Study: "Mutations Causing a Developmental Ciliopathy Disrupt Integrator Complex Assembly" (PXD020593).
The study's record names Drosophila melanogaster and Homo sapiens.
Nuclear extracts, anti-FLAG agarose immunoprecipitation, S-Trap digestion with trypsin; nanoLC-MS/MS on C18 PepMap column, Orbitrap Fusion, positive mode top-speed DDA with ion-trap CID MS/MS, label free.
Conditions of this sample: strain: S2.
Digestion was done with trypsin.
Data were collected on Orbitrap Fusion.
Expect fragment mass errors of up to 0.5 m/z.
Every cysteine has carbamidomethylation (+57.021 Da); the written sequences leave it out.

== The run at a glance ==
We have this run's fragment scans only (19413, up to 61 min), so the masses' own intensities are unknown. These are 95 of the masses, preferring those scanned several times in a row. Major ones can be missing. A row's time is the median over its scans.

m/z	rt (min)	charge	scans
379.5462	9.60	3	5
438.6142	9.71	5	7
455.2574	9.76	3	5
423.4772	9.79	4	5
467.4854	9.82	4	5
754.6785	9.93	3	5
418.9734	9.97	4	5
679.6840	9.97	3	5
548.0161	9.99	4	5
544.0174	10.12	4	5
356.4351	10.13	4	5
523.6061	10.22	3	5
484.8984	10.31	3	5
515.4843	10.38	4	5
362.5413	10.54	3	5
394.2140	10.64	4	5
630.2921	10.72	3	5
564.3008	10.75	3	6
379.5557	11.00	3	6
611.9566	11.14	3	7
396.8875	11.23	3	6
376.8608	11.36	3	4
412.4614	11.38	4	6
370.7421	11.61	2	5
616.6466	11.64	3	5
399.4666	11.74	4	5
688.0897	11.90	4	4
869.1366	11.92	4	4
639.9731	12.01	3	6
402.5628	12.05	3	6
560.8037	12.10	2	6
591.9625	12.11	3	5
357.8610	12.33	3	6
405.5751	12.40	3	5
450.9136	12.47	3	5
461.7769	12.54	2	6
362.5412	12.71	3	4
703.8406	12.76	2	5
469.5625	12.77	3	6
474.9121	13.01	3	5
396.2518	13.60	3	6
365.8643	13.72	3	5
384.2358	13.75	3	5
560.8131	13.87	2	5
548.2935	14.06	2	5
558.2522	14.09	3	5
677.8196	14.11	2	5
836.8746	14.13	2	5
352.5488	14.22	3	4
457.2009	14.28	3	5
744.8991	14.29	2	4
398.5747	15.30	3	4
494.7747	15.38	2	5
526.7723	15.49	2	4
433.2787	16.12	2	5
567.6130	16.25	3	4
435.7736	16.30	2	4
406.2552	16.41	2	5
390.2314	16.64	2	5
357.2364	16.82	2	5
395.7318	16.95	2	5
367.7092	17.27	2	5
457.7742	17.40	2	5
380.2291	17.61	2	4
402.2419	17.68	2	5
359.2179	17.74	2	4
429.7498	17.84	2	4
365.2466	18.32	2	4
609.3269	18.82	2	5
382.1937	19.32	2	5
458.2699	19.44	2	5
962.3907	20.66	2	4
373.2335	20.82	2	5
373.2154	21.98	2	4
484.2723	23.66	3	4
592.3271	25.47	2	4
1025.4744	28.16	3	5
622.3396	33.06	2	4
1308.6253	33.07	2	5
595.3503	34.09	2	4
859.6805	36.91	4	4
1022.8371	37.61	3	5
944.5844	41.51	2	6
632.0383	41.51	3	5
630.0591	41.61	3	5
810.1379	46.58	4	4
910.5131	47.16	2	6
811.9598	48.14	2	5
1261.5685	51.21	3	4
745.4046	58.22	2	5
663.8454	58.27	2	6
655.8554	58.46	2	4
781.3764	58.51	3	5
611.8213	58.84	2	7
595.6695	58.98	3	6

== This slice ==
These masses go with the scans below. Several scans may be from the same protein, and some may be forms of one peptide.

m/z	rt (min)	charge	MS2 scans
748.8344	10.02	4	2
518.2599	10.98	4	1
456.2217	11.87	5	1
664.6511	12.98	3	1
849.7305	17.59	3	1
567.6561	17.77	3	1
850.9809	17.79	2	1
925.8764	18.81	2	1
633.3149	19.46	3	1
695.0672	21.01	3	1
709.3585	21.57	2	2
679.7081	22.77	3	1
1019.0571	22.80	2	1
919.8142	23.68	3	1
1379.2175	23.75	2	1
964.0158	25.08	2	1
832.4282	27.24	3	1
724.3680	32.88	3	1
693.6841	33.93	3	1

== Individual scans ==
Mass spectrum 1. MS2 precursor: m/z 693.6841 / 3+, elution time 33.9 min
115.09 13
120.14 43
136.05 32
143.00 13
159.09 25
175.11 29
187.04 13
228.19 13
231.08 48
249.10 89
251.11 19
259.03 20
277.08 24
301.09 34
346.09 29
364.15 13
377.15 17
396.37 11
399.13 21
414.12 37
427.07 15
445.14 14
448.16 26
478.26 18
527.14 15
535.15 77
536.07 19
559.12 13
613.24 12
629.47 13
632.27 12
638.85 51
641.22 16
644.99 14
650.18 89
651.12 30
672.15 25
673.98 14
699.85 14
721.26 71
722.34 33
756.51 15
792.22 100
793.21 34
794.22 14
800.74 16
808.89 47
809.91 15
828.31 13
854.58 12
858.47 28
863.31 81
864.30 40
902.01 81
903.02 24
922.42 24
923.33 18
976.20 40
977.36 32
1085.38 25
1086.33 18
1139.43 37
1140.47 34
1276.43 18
Annotation:
ion	m/z
y1 +R	175.11
y3 +MA	377.15
y4 +A	448.16
y5 +S	535.15
y6 +D	650.18
y7 +A	721.26
y8 +A	792.22
y9 +A	863.31
y11 +YL	1139.43
y12 +H	1276.43
y12^2+	638.85
y15^2+ +NLL	808.89
y16^2+ +V	858.47
y17^2+ +S	902.01
b2 +EF	277.08
b3 +S	364.15
y6-H2O	632.27
b2-H2O	259.03
b4-H2O	445.14
b5-H2O	559.12
b6-H2O	672.15
b8-H2O	922.42
a2	249.10
b3-H2O or b6^2+	346.09
immonium F	120.14
immonium Y	136.05
y5 13C	536.07
y6 13C	651.12
y7 13C	722.34
y8 13C	793.21
y9 13C	864.30
y11 13C	1140.47
Ranked matches:
1) EFSVNLLHYLAAADSAMAR [secure, 99%]

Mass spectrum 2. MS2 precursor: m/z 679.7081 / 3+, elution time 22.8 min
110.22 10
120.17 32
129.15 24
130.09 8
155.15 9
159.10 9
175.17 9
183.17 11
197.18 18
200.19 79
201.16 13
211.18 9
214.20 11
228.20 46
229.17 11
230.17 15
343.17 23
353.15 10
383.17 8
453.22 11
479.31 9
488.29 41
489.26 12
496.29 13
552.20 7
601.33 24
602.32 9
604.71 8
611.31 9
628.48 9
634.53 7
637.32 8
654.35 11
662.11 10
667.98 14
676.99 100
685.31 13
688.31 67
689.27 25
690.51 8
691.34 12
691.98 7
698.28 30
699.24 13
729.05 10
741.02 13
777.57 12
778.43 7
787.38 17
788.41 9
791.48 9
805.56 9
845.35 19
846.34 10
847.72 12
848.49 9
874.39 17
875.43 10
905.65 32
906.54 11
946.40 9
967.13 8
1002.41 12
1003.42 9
Annotation:
ion	m/z
y1 +R	175.17
y4 +GQQ	488.29
y5 +I	601.33
y6 +S	688.31
y7 +V	787.38
y8 +S	874.39
y10 +GA	1002.41
y13^2+ +PGV	628.48
y14^2+ +P	676.99
y15^2+ +K	741.02
y16^2+ +T	791.48
y18^2+ +DL	905.65
b2 +NL	228.20
b6	685.31
a2	200.19
b3 or b6^2+	343.17
y4 13C	489.26
y5 13C	602.32
y6 13C	689.27
y7 13C	788.41
y8 13C	875.43
y10 13C	1003.42
Ranked matches:
1) NLDLTKPPGVGASVSIGQQR [secure, 99%]

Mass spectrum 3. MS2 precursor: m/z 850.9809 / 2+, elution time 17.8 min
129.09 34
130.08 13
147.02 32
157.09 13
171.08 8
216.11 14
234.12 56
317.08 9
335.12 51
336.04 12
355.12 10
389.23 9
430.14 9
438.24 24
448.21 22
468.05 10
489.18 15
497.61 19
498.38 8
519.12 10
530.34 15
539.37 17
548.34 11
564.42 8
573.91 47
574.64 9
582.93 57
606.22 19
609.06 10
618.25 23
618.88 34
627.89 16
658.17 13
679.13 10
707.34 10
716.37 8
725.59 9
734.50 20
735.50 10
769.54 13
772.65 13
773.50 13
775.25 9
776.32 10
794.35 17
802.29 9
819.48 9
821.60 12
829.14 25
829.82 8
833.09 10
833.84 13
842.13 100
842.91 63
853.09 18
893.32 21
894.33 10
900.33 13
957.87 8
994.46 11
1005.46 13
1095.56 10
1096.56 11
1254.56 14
Annotation:
ion	m/z
y1 +K	147.02
y2 +S	234.12
y3 +T	335.12
y4 +L	448.21
y5 +A	519.12
y6 +S	606.22
y7 +T	707.34
b8	794.35
b9 +V	893.32
b10 +T	994.46
b11 +T	1095.56
b15^2+	734.50
y3-H2O	317.08
y4-H2O	430.14
b8-H2O	776.32
b12-H2O^2+	582.93
a1	129.09
b11^2+ or b5-NH3	548.34
precursor-H2O^2+	842.13
b9 13C	894.33
Ranked matches:
1) RPPTIGATVTTSALTSK [secure, 99%]

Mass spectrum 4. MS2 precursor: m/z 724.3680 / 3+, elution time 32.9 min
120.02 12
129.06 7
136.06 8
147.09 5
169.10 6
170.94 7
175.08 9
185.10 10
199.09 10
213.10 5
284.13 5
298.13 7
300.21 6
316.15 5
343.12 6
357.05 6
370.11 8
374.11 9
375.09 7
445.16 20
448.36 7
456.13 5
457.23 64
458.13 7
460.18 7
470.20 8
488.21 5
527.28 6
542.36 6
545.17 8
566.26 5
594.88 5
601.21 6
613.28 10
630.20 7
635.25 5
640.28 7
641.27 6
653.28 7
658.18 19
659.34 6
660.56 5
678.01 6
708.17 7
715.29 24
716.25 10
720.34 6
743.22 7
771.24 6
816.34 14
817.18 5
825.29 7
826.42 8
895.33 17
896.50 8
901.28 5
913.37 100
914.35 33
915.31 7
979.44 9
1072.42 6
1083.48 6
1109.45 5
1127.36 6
Annotation:
ion	m/z
y1 +R	175.08
y3 +AQ	374.11
y4 +A	445.16
y7 +GNV	715.29
y8 +T	816.34
y9 +P	913.37
y9^2+	457.23
y11 +GL	1083.48
y11^2+	542.36
b3 +DSL	316.15
b5 +ND	545.17
b7 +IL	771.24
y9-H2O	895.33
b3-H2O	298.13
b6 or y6	658.18
y7 13C	716.25
y8 13C	817.18
y9-H2O 13C	896.50
y9 13C	914.35
Ranked matches:
1) DSLNDILSETGLPTGNVAAQR [secure, 98%]

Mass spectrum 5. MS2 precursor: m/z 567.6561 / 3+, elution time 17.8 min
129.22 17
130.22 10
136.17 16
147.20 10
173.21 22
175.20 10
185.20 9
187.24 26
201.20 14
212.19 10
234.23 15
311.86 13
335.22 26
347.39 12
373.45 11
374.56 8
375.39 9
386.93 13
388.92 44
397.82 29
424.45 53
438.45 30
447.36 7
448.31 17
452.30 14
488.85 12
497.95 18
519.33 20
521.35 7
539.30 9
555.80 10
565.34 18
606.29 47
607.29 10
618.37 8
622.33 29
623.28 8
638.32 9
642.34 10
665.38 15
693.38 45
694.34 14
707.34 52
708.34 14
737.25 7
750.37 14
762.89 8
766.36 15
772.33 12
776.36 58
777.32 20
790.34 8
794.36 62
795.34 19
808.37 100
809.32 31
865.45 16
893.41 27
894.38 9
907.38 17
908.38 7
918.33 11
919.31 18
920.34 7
The same neutral mass as scan 3, at another charge and at about the same time. Shared peaks include that scan's b9, y1, y2, y3, y4, y5, y6 and y7.
Annotation:
ion	m/z
y1 +K	147.20
y2 +S	234.23
y3 +T	335.22
y4 +L	448.31
y5 +A	519.33
y6 +S	606.29
y7 +T	707.34
y8 +T	808.37
y9 +V	907.38
b4	452.30
b5 +I	565.34
b6 +G	622.33
b6^2+	311.86
b7 +A	693.38
b7^2+	347.39
b8 +T	794.36
b8^2+	397.82
b9 +V	893.41
b9^2+	447.36
b10^2+ +T	497.95
b8-H2O	776.36
b8-H2O^2+	388.92
b10-H2O^2+	488.85
b11-H2O^2+	539.30
b13-H2O^2+	618.37
a7	665.38
y6 13C	607.29
b6 13C	623.28
b7 13C	694.34
y7 13C	708.34
b8-H2O 13C	777.32
b8 13C	795.34
y8 13C	809.32
b9 13C	894.38
y9 13C	908.38
Ranked matches:
1) RPPTIGATVTTSALTSK [secure, 99%]

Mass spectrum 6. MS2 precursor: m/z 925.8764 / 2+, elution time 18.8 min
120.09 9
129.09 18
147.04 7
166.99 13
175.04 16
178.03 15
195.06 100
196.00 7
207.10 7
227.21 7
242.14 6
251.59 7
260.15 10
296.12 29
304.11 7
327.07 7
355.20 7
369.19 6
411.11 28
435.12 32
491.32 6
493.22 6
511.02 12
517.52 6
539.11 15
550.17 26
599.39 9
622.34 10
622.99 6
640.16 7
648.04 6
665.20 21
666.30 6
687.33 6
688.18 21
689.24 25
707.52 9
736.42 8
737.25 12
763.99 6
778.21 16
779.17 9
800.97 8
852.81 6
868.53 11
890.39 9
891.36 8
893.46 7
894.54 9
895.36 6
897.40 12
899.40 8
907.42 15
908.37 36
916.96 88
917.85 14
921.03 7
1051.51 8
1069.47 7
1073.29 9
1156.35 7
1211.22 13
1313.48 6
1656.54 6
Annotation:
ion	m/z
y1 +R	175.04
y2 +E	304.11
y3 +M	435.12
y4 +D	550.17
y5 +D	665.20
y8 +CLI	1051.51
y13	1656.54
y14^2+ +H	897.40
b2 +GH	195.06
b3 +T	296.12
b4 +D	411.11
b5 +Q	539.11
b6 +T	640.16
b9 +CCL	1073.29
b2-NH3	178.03
b6-H2O	622.34
a2	166.99
y6 or y12^2+	778.21
precursor-H2O^2+	916.96
y5 13C	666.30
Ranked matches:
1) GHTDQTCCLIDDMER [secure, 99%]

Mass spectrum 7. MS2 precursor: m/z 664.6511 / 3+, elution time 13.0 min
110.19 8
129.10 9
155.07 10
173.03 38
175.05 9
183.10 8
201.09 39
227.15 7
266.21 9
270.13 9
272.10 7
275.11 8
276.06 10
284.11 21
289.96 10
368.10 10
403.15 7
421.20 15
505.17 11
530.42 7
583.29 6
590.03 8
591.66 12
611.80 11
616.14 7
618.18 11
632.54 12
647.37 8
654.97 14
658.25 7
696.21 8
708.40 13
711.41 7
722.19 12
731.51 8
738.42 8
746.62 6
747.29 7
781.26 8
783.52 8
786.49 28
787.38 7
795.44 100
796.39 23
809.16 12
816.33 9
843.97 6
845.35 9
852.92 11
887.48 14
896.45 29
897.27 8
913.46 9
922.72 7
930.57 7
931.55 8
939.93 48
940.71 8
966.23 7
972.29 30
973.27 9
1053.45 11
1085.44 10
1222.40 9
Annotation:
ion	m/z
y2 +HK	284.11
y3 +H	421.20
y5 +CD	696.21
y7 +YI	972.29
y8 +I	1085.44
y9 +H	1222.40
y9^2+	611.80
y11^2+ +AQ	711.41
y12^2+ +A	747.29
y13^2+ +P	795.44
y14^2+ +D	852.92
y15^2+ +S	896.45
y16^2+ +S	939.93
b2 +LS	201.09
y1-H2O	129.10
y14-H2O^2+	843.97
y15-H2O^2+	887.48
b2-H2O	183.10
b3-H2O	270.13
b11-H2O^2+	583.29
a2	173.03
b14^2+ or y13-H2O^2+	786.49
y7 13C	973.27
Ranked matches:
1) LSSDPAAQHIYICDHHK [secure, 99%]

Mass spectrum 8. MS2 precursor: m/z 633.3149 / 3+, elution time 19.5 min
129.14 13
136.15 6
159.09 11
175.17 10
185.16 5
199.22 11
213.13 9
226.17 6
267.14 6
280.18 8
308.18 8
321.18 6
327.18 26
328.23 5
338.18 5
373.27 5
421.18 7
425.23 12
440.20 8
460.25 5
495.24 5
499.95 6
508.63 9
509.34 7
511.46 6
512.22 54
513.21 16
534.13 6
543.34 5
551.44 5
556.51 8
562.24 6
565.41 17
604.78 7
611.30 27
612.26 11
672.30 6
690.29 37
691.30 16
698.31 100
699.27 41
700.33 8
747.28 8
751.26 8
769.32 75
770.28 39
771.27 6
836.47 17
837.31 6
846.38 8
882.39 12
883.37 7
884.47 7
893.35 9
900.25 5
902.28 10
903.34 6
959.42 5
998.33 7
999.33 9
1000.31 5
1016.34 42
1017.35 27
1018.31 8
Annotation:
ion	m/z
y1 +R	175.17
y2 +Y	338.18
y3 +S	425.23
y3^2+	213.13
y4 +S	512.22
y5 +V	611.30
y6 +S	698.31
y7 +A	769.32
y8 +L	882.39
y11^2+ +PN[Deamidated]N	604.78
b2 +KP	226.17
b3 +F	373.27
b4 +S	460.25
b6 +TE	690.29
b8 +PN[Deamidated]	902.28
b9 +N	1016.34
b9^2+	508.63
b10^2+ +L	565.41
y2-NH3	321.18
y4-NH3	495.24
y7-H2O	751.26
b5-H2O	543.34
b6-H2O	672.30
y10^2+ or b10-H2O^2+	556.51
immonium Y	136.15
y4 13C	513.21
y5 13C	612.26
b6 13C	691.30
y6 13C	699.27
y7 13C	770.28
y8 13C	883.37
b8 13C	903.34
b9 13C	1017.35
Ranked matches:
1) KPFSTEPN[Deamidated]NLASVSSYR [uncertain, 60%]
2) KPFSTEPNN[Deamidated]LASVSSYR [outside chance, 35%]

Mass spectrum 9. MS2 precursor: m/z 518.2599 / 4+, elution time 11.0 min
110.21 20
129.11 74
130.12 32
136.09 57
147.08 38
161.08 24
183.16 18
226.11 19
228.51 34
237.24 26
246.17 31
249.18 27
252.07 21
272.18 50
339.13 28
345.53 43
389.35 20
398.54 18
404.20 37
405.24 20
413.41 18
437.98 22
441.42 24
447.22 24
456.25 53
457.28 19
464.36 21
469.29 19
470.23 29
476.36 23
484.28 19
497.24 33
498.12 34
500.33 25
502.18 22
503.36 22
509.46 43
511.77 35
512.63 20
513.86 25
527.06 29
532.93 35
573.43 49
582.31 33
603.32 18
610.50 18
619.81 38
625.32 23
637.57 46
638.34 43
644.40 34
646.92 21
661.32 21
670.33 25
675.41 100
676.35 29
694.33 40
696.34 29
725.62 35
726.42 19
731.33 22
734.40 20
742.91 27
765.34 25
Annotation:
ion	m/z
y2 +PR	272.18
y4 +PK	497.24
y4^2+	249.18
y5 +K	625.32
y6 +A	696.34
y8^2+ +QL	469.29
y9^3+ +P	345.53
y10^2+ +E	582.31
y11^2+ +E	646.92
y12^2+ +G	675.41
y13^2+ +T	725.62
b5	532.93
precursor-H2O^4+	513.86
Ranked matches:
1) TSDDNSTGEEPQLAKPKPR [secure, 99%]

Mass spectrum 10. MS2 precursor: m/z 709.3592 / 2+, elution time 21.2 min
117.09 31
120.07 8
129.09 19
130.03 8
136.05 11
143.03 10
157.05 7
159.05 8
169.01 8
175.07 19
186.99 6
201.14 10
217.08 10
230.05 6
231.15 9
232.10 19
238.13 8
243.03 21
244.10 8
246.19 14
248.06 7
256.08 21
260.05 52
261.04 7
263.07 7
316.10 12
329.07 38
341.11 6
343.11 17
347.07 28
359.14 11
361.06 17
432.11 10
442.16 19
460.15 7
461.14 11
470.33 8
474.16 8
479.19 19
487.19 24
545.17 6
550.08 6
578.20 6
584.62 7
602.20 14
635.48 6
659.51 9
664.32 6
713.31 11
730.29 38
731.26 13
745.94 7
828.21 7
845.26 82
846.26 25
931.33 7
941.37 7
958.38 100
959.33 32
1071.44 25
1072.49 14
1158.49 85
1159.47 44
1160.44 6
Annotation:
ion	m/z
y1 +R	175.07
y2 +A	246.19
y3 +L	359.14
y4 +Q	487.19
y5 +D	602.20
y6 +Q	730.29
y7 +D	845.26
y8 +L	958.38
y9 +I	1071.44
y10 +S	1158.49
b2 +VC	260.05
b3 +S	347.07
b4 +I	460.15
b8	931.33
y1-H2O	157.05
y3-H2O	341.11
y6-NH3	713.31
y7-NH3	828.21
y8-NH3	941.37
b3-H2O	329.07
b4-H2O	442.16
a2	232.10
a4	432.11
a5	545.17
y6 13C	731.26
y7 13C	846.26
y8 13C	959.33
y9 13C	1072.49
y10 13C	1159.47
Ranked matches:
1) VCSILDQDQLAR [secure, 99%]

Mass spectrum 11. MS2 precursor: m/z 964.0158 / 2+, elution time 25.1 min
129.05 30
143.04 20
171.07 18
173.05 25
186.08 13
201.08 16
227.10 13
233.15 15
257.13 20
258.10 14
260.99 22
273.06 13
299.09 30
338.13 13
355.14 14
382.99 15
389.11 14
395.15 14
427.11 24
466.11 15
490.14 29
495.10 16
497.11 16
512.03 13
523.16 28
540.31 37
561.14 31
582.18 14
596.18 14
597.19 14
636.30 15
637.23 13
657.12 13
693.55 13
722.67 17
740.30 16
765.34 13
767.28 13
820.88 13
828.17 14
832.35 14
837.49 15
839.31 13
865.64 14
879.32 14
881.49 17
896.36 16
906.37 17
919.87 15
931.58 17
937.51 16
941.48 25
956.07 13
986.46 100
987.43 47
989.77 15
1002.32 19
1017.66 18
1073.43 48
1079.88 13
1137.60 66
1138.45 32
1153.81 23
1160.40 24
Annotation:
ion	m/z
y2 +NK	260.99
y3 +Q	389.11
y4 +T	490.14
y5 +A	561.14
y8 +GTL	832.35
y10 +PG	986.46
y11 +S	1073.43
y12 +S	1160.40
b2 +GL	171.07
b3 +Q	299.09
b4 +Q	427.11
b5 +L	540.31
b7 +LN	767.28
b9 +SS	941.48
y1-H2O	129.05
b5-NH3	523.16
b6-NH3	636.30
a2	143.04
y10 13C	987.43
Ranked matches:
1) GLQQLLNSSPGGTLATQNK [secure, 99%]

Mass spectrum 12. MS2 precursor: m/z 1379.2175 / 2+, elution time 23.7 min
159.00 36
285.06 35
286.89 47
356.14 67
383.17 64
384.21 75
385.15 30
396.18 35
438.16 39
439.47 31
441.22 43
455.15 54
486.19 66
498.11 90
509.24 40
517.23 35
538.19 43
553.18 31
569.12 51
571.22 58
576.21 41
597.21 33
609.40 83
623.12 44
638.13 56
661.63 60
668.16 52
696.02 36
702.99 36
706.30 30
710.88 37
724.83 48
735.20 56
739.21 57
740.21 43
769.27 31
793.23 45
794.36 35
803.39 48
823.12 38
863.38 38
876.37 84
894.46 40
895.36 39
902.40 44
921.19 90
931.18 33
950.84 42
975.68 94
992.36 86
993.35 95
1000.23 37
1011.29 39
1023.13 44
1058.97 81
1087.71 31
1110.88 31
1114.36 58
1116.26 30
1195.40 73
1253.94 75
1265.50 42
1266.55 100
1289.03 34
Annotation:
ion	m/z
y10	1000.23
b3 +AVN	285.06
b4 +V	384.21
b5 +A	455.15
b6 +N	569.12
b7 +V	668.16
b8 +A	739.21
b9-NH3	793.23
b11-H2O	992.36
b11-NH3	993.35
y13 or b14	1265.50
Ranked matches:
1) AVNVANVAATVPTGGAVPPASTSTSTSTTK [probable, 90%]

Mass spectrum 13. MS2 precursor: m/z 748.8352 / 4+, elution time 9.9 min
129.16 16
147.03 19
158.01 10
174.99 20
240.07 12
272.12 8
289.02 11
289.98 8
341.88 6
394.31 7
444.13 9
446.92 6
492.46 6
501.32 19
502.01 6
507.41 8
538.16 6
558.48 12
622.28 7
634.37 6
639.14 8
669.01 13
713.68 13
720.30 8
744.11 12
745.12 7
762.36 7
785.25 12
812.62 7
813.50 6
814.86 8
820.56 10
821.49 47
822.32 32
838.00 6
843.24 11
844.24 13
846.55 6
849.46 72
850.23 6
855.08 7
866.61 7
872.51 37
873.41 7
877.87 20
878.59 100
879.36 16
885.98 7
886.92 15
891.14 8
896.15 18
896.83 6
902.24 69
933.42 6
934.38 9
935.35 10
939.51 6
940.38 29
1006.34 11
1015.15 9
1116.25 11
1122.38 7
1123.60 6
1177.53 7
Annotation:
ion	m/z
y6	622.28
y8^2+ +HQ	444.13
y9^2+ +N	501.32
y10 +N[Deamidated]	1116.25
y15^2+	821.49
y16^2+ +K	885.98
y18^2+ +EE	1015.15
y22^3+	820.56
y23^3+ +S	849.46
y24^3+ +S	878.59
y25^3+ +A	902.24
b3 +SSN	289.02
y1-NH3	158.01
a2	147.03
y1 or b2	174.99
y26^3+ or b27^3+	940.38
y18-NH3^2+ or y18-H2O^2+	1006.34
Ranked matches:
1) SSNASSSQSQEEKPTSQLN[Deamidated]NHQDASSSR [uncertain, 55%]
2) SSNASSSQSQEEKPTSQLNN[Deamidated]HQDASSSR [outside chance, 20%]
3) SSNASSSQSQEEKPTSQ[Deamidated]LNNHQDASSSR [outside chance, 5%]
4) another sequence or form [outside chance, 20%]

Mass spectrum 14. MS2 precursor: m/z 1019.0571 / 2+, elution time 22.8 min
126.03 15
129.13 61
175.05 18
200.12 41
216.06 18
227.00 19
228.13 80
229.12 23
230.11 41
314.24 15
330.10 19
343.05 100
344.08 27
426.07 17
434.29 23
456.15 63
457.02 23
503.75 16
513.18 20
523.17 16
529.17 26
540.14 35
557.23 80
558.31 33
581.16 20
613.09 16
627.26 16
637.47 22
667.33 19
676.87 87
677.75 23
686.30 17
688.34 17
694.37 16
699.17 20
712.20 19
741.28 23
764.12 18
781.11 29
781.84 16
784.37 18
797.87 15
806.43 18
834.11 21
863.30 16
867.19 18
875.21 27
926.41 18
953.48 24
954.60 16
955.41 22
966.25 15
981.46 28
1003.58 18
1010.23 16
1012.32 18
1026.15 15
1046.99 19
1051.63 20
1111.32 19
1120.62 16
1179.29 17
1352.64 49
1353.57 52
Same neutral mass as scan 2, at another charge and at about the same time. The peaks in common include that scan's b2, y1, y6 and y14^2+.
Annotation:
ion	m/z
y1 +R	175.05
y6	688.34
y14	1352.64
y14^2+	676.87
b2 +NL	228.13
b3 +D	343.05
b4 +L	456.15
b5 +T	557.23
b5-NH3	540.14
b6-H2O	667.33
a2	200.12
a5	529.17
precursor-H2O^2+	1010.23
b4 13C	457.02
b5 13C	558.31
y14 13C	1353.57
Ranked matches:
1) NLDLTKPPGVGASVSIGQQR [probable, 90%]

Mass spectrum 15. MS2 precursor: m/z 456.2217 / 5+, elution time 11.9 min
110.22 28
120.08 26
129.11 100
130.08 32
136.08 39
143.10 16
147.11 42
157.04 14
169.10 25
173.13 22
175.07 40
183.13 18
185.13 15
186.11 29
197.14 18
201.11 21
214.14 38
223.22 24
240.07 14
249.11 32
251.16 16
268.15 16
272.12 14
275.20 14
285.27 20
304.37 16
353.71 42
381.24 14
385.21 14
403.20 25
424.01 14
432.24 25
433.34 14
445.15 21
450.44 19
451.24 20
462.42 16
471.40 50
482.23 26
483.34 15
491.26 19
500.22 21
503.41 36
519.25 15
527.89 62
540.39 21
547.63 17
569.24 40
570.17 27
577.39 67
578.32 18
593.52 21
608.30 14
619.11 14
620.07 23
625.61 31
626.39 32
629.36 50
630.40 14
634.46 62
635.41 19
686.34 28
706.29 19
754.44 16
Relative to scan 7, the neutral mass is about 285.14 Da heavier. The peaks in common include scan 7's b2. Moved by the same mass, divided by the ion's charge: scan 7's y2 to 569.24 (y4 here), y3 to 706.29 (y5 here), y9^2+ to 754.44 (y11^2+ here).
Annotation:
ion	m/z
y1 +R	175.07
y3 +KE	432.24
y4 +H	569.24
y5 +H	706.29
y5^2+	353.71
y9^2+	629.36
y11^2+ +HI	754.44
y11^3+	503.41
y15^3+	625.61
b2 +LS	201.11
b4 +SD	403.20
b5 +P	500.22
y1-H2O	157.04
b2-H2O	183.13
b4-H2O	385.21
b5-H2O	482.23
a2	173.13
immonium H	110.22
immonium Y	136.08
Ranked matches:
1) LSSDPAAQHIYICDHHKER [secure, 99%]

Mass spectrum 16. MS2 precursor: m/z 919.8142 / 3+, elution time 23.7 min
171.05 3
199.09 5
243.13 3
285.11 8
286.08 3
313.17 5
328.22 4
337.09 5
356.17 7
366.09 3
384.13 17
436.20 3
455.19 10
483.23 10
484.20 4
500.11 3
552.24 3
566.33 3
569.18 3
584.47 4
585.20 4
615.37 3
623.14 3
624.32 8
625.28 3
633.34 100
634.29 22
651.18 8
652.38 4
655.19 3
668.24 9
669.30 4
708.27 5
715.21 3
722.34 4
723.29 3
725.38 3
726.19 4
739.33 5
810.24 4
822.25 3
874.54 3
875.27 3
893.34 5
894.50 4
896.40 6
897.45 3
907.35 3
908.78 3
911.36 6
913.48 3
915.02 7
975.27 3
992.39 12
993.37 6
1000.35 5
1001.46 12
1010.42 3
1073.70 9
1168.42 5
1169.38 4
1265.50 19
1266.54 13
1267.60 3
Same neutral mass as scan 12, at another charge and at about the same time. Shared peaks include scan 12's b3, b4, b5, b6, b7, b8 and y10.
Annotation:
ion	m/z
y4	436.20
y6 +ST	624.32
y7 +T	725.38
y9 +TS	913.48
y10 +S	1000.35
y12 +PA	1168.42
y13 +P	1265.50
y19^2+	874.54
b2 +AV	171.05
b3 +N	285.11
b4 +V	384.13
b5 +A	455.19
b6 +N	569.18
b7 +V	668.24
b8 +A	739.33
b9 +A	810.24
b10 +T	911.36
b11 +V	1010.42
y7-NH3	708.27
b4-H2O	366.09
b6-NH3	552.24
b8-NH3	722.34
b10-H2O	893.34
b11-H2O	992.39
y13^2+ or b14^2+	633.34
y22-NH3^2+ or y22-H2O^2+	1001.46
y6 13C	625.28
b7 13C	669.30
y12 13C	1169.38
y13 13C	1266.54
Ranked matches:
1) AVNVANVAATVPTGGAVPPASTSTSTSTTK [secure, 99%]

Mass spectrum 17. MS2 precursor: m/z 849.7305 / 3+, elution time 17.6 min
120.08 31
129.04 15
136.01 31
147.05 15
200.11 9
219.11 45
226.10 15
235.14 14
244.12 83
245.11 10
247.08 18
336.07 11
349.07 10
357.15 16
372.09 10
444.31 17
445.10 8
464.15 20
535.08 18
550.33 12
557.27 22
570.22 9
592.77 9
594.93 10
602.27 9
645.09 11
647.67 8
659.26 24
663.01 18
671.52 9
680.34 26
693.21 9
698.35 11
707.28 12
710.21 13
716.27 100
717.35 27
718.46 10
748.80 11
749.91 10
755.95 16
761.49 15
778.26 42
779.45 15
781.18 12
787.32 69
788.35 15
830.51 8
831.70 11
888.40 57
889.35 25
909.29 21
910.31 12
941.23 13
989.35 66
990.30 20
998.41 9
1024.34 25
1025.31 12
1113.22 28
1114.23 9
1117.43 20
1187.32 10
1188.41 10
Annotation:
ion	m/z
y1 +K	147.05
y2 +P	244.12
y3 +L	357.15
y4 +S	444.31
y6 +SA	602.27
y7 +G	659.26
y8 +G	716.27
y9 +A	787.32
y10 +T	888.40
y11 +T	989.35
y12 +Q	1117.43
y13^2+ +A	594.93
b2 +FV	247.08
b6	710.21
b7 +A	781.18
b8 +Q	909.29
b9 +D	1024.34
b10 +Y	1187.32
b12^2+ +GD	680.34
b15^2+ +AQT	830.51
y1-H2O	129.04
y2-H2O	226.10
b6-NH3	693.21
a2	219.11
immonium F	120.08
immonium Y	136.01
y8 13C	717.35
y9 13C	788.35
y10 13C	889.35
b8 13C	910.31
y11 13C	990.30
b9 13C	1025.31
Ranked matches:
1) FVPHNDAQDYGDAQTTAGGSASLPK [secure, 99%]

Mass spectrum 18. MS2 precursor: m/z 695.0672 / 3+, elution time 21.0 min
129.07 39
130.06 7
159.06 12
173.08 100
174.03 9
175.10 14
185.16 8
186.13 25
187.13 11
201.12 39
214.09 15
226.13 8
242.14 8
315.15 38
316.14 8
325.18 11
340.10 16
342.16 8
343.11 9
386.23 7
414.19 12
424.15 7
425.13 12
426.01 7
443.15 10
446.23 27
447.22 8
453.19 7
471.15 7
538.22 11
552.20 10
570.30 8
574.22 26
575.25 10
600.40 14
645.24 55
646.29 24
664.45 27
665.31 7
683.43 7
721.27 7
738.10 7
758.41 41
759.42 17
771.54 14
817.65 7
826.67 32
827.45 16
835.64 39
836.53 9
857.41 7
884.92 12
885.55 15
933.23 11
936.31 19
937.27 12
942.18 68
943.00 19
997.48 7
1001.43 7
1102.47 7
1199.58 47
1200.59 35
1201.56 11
Annotation:
ion	m/z
y1 +R	175.10
y4 +GTI	446.23
y5 +Q	574.22
y6 +A	645.24
y7 +L	758.41
y8 +V	857.41
y10 +GS	1001.43
y11 +T	1102.47
y11^2+	552.20
y12 +P	1199.58
y12^2+	600.40
y13^2+ +K	664.45
y15^2+ +TI	771.54
y16^2+ +Q	835.64
y17^2+ +V	884.92
y18^2+ +N	942.18
b2 +TV	201.12
b3 +N	315.15
b4 +V	414.19
b11^2+	570.30
y16-H2O^2+	826.67
y18-H2O^2+	933.23
a2	173.08
a4	386.23
y4 13C	447.22
y5 13C	575.25
y6 13C	646.29
y7 13C	759.42
y12 13C	1200.59
Ranked matches:
1) TVNVQTIKPTGSVLAQGTIR [secure, 99%]

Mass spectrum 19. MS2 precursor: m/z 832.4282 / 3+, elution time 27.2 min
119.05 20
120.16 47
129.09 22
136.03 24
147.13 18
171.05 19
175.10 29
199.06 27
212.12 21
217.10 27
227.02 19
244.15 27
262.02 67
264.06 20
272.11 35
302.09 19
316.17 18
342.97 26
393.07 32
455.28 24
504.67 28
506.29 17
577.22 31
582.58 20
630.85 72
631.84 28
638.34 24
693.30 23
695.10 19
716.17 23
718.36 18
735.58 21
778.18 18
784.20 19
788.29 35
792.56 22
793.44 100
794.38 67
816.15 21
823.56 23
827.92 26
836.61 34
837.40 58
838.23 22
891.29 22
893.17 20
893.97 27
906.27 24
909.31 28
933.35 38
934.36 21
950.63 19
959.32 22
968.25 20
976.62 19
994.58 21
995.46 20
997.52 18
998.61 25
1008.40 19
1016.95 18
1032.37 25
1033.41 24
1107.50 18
Annotation:
ion	m/z
y1 +R	175.10
y5	577.22
y8 +TTG	836.61
y9 +P	933.35
y12^2+ +PNM	638.34
y13^2+ +L	695.10
b3 +QLT	342.97
b7	778.18
b8 +M	909.31
b8^2+	455.28
b9^2+ +V	504.67
b10 +V	1107.50
b13^2+ +LPN	716.17
b8-H2O	891.29
b9 or y19^2+	1008.40
y9 13C	934.36
Ranked matches:
1) QLTHNAIMVVLPNMPTTGTVSDR [secure, 99%]

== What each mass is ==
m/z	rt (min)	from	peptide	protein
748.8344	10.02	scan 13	SSNASSSQSQEEKPTSQLN[Deamidated]NHQDASSSR (site uncertain)	cindr
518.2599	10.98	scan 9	TSDDNSTGEEPQLAKPKPR	cindr
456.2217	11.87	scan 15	LSSDPAAQHIYICDHHKER	Sap30
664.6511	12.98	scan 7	LSSDPAAQHIYICDHHK	Sap30
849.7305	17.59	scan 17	FVPHNDAQDYGDAQTTAGGSASLPK	Rcd1
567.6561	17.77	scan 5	RPPTIGATVTTSALTSK	cindr
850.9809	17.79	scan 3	RPPTIGATVTTSALTSK	cindr
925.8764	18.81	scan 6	GHTDQTCCLIDDMER	Sap30
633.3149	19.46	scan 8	KPFSTEPN[Deamidated]NLASVSSYR (site uncertain)	RpL28
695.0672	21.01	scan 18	TVNVQTIKPTGSVLAQGTIR	Rcd1
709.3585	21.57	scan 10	VCSILDQDQLAR	Rcd1
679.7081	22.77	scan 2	NLDLTKPPGVGASVSIGQQR	cindr
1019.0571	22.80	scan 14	NLDLTKPPGVGASVSIGQQR	cindr
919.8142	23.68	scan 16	AVNVANVAATVPTGGAVPPASTSTSTSTTK	cindr
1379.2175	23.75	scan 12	AVNVANVAATVPTGGAVPPASTSTSTSTTK	cindr
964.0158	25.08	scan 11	GLQQLLNSSPGGTLATQNK	Rcd1
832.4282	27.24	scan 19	QLTHNAIMVVLPNMPTTGTVSDR	Rcd1
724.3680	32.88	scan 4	DSLNDILSETGLPTGNVAAQR	cindr
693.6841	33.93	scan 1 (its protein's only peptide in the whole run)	EFSVNLLHYLAAADSAMAR	osa (rests on one peptide)

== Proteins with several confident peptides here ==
- Scans 2, 3, 4, 5, 9, 12, 13, 14 and 16: 6 peptides of SD08724p (cindr, Q7YU85). These scans cover residues 160-206, 409-429, 436-455, 649-667 and 800-827 of its 880 residues.
- Scans 6, 7 and 15: 3 peptides of Histone deacetylase complex subunit SAP30 homolog (Sap30, Q9VXB3). These scans cover residues 14-28 and 53-71 of its 173 residues.
- Scans 10, 11, 17, 18 and 19: 5 peptides of LD22513p (Rcd1, Q8T076). These scans cover residues 238-249, 355-377, 621-645, 866-884 and 942-961 of its 1066 residues.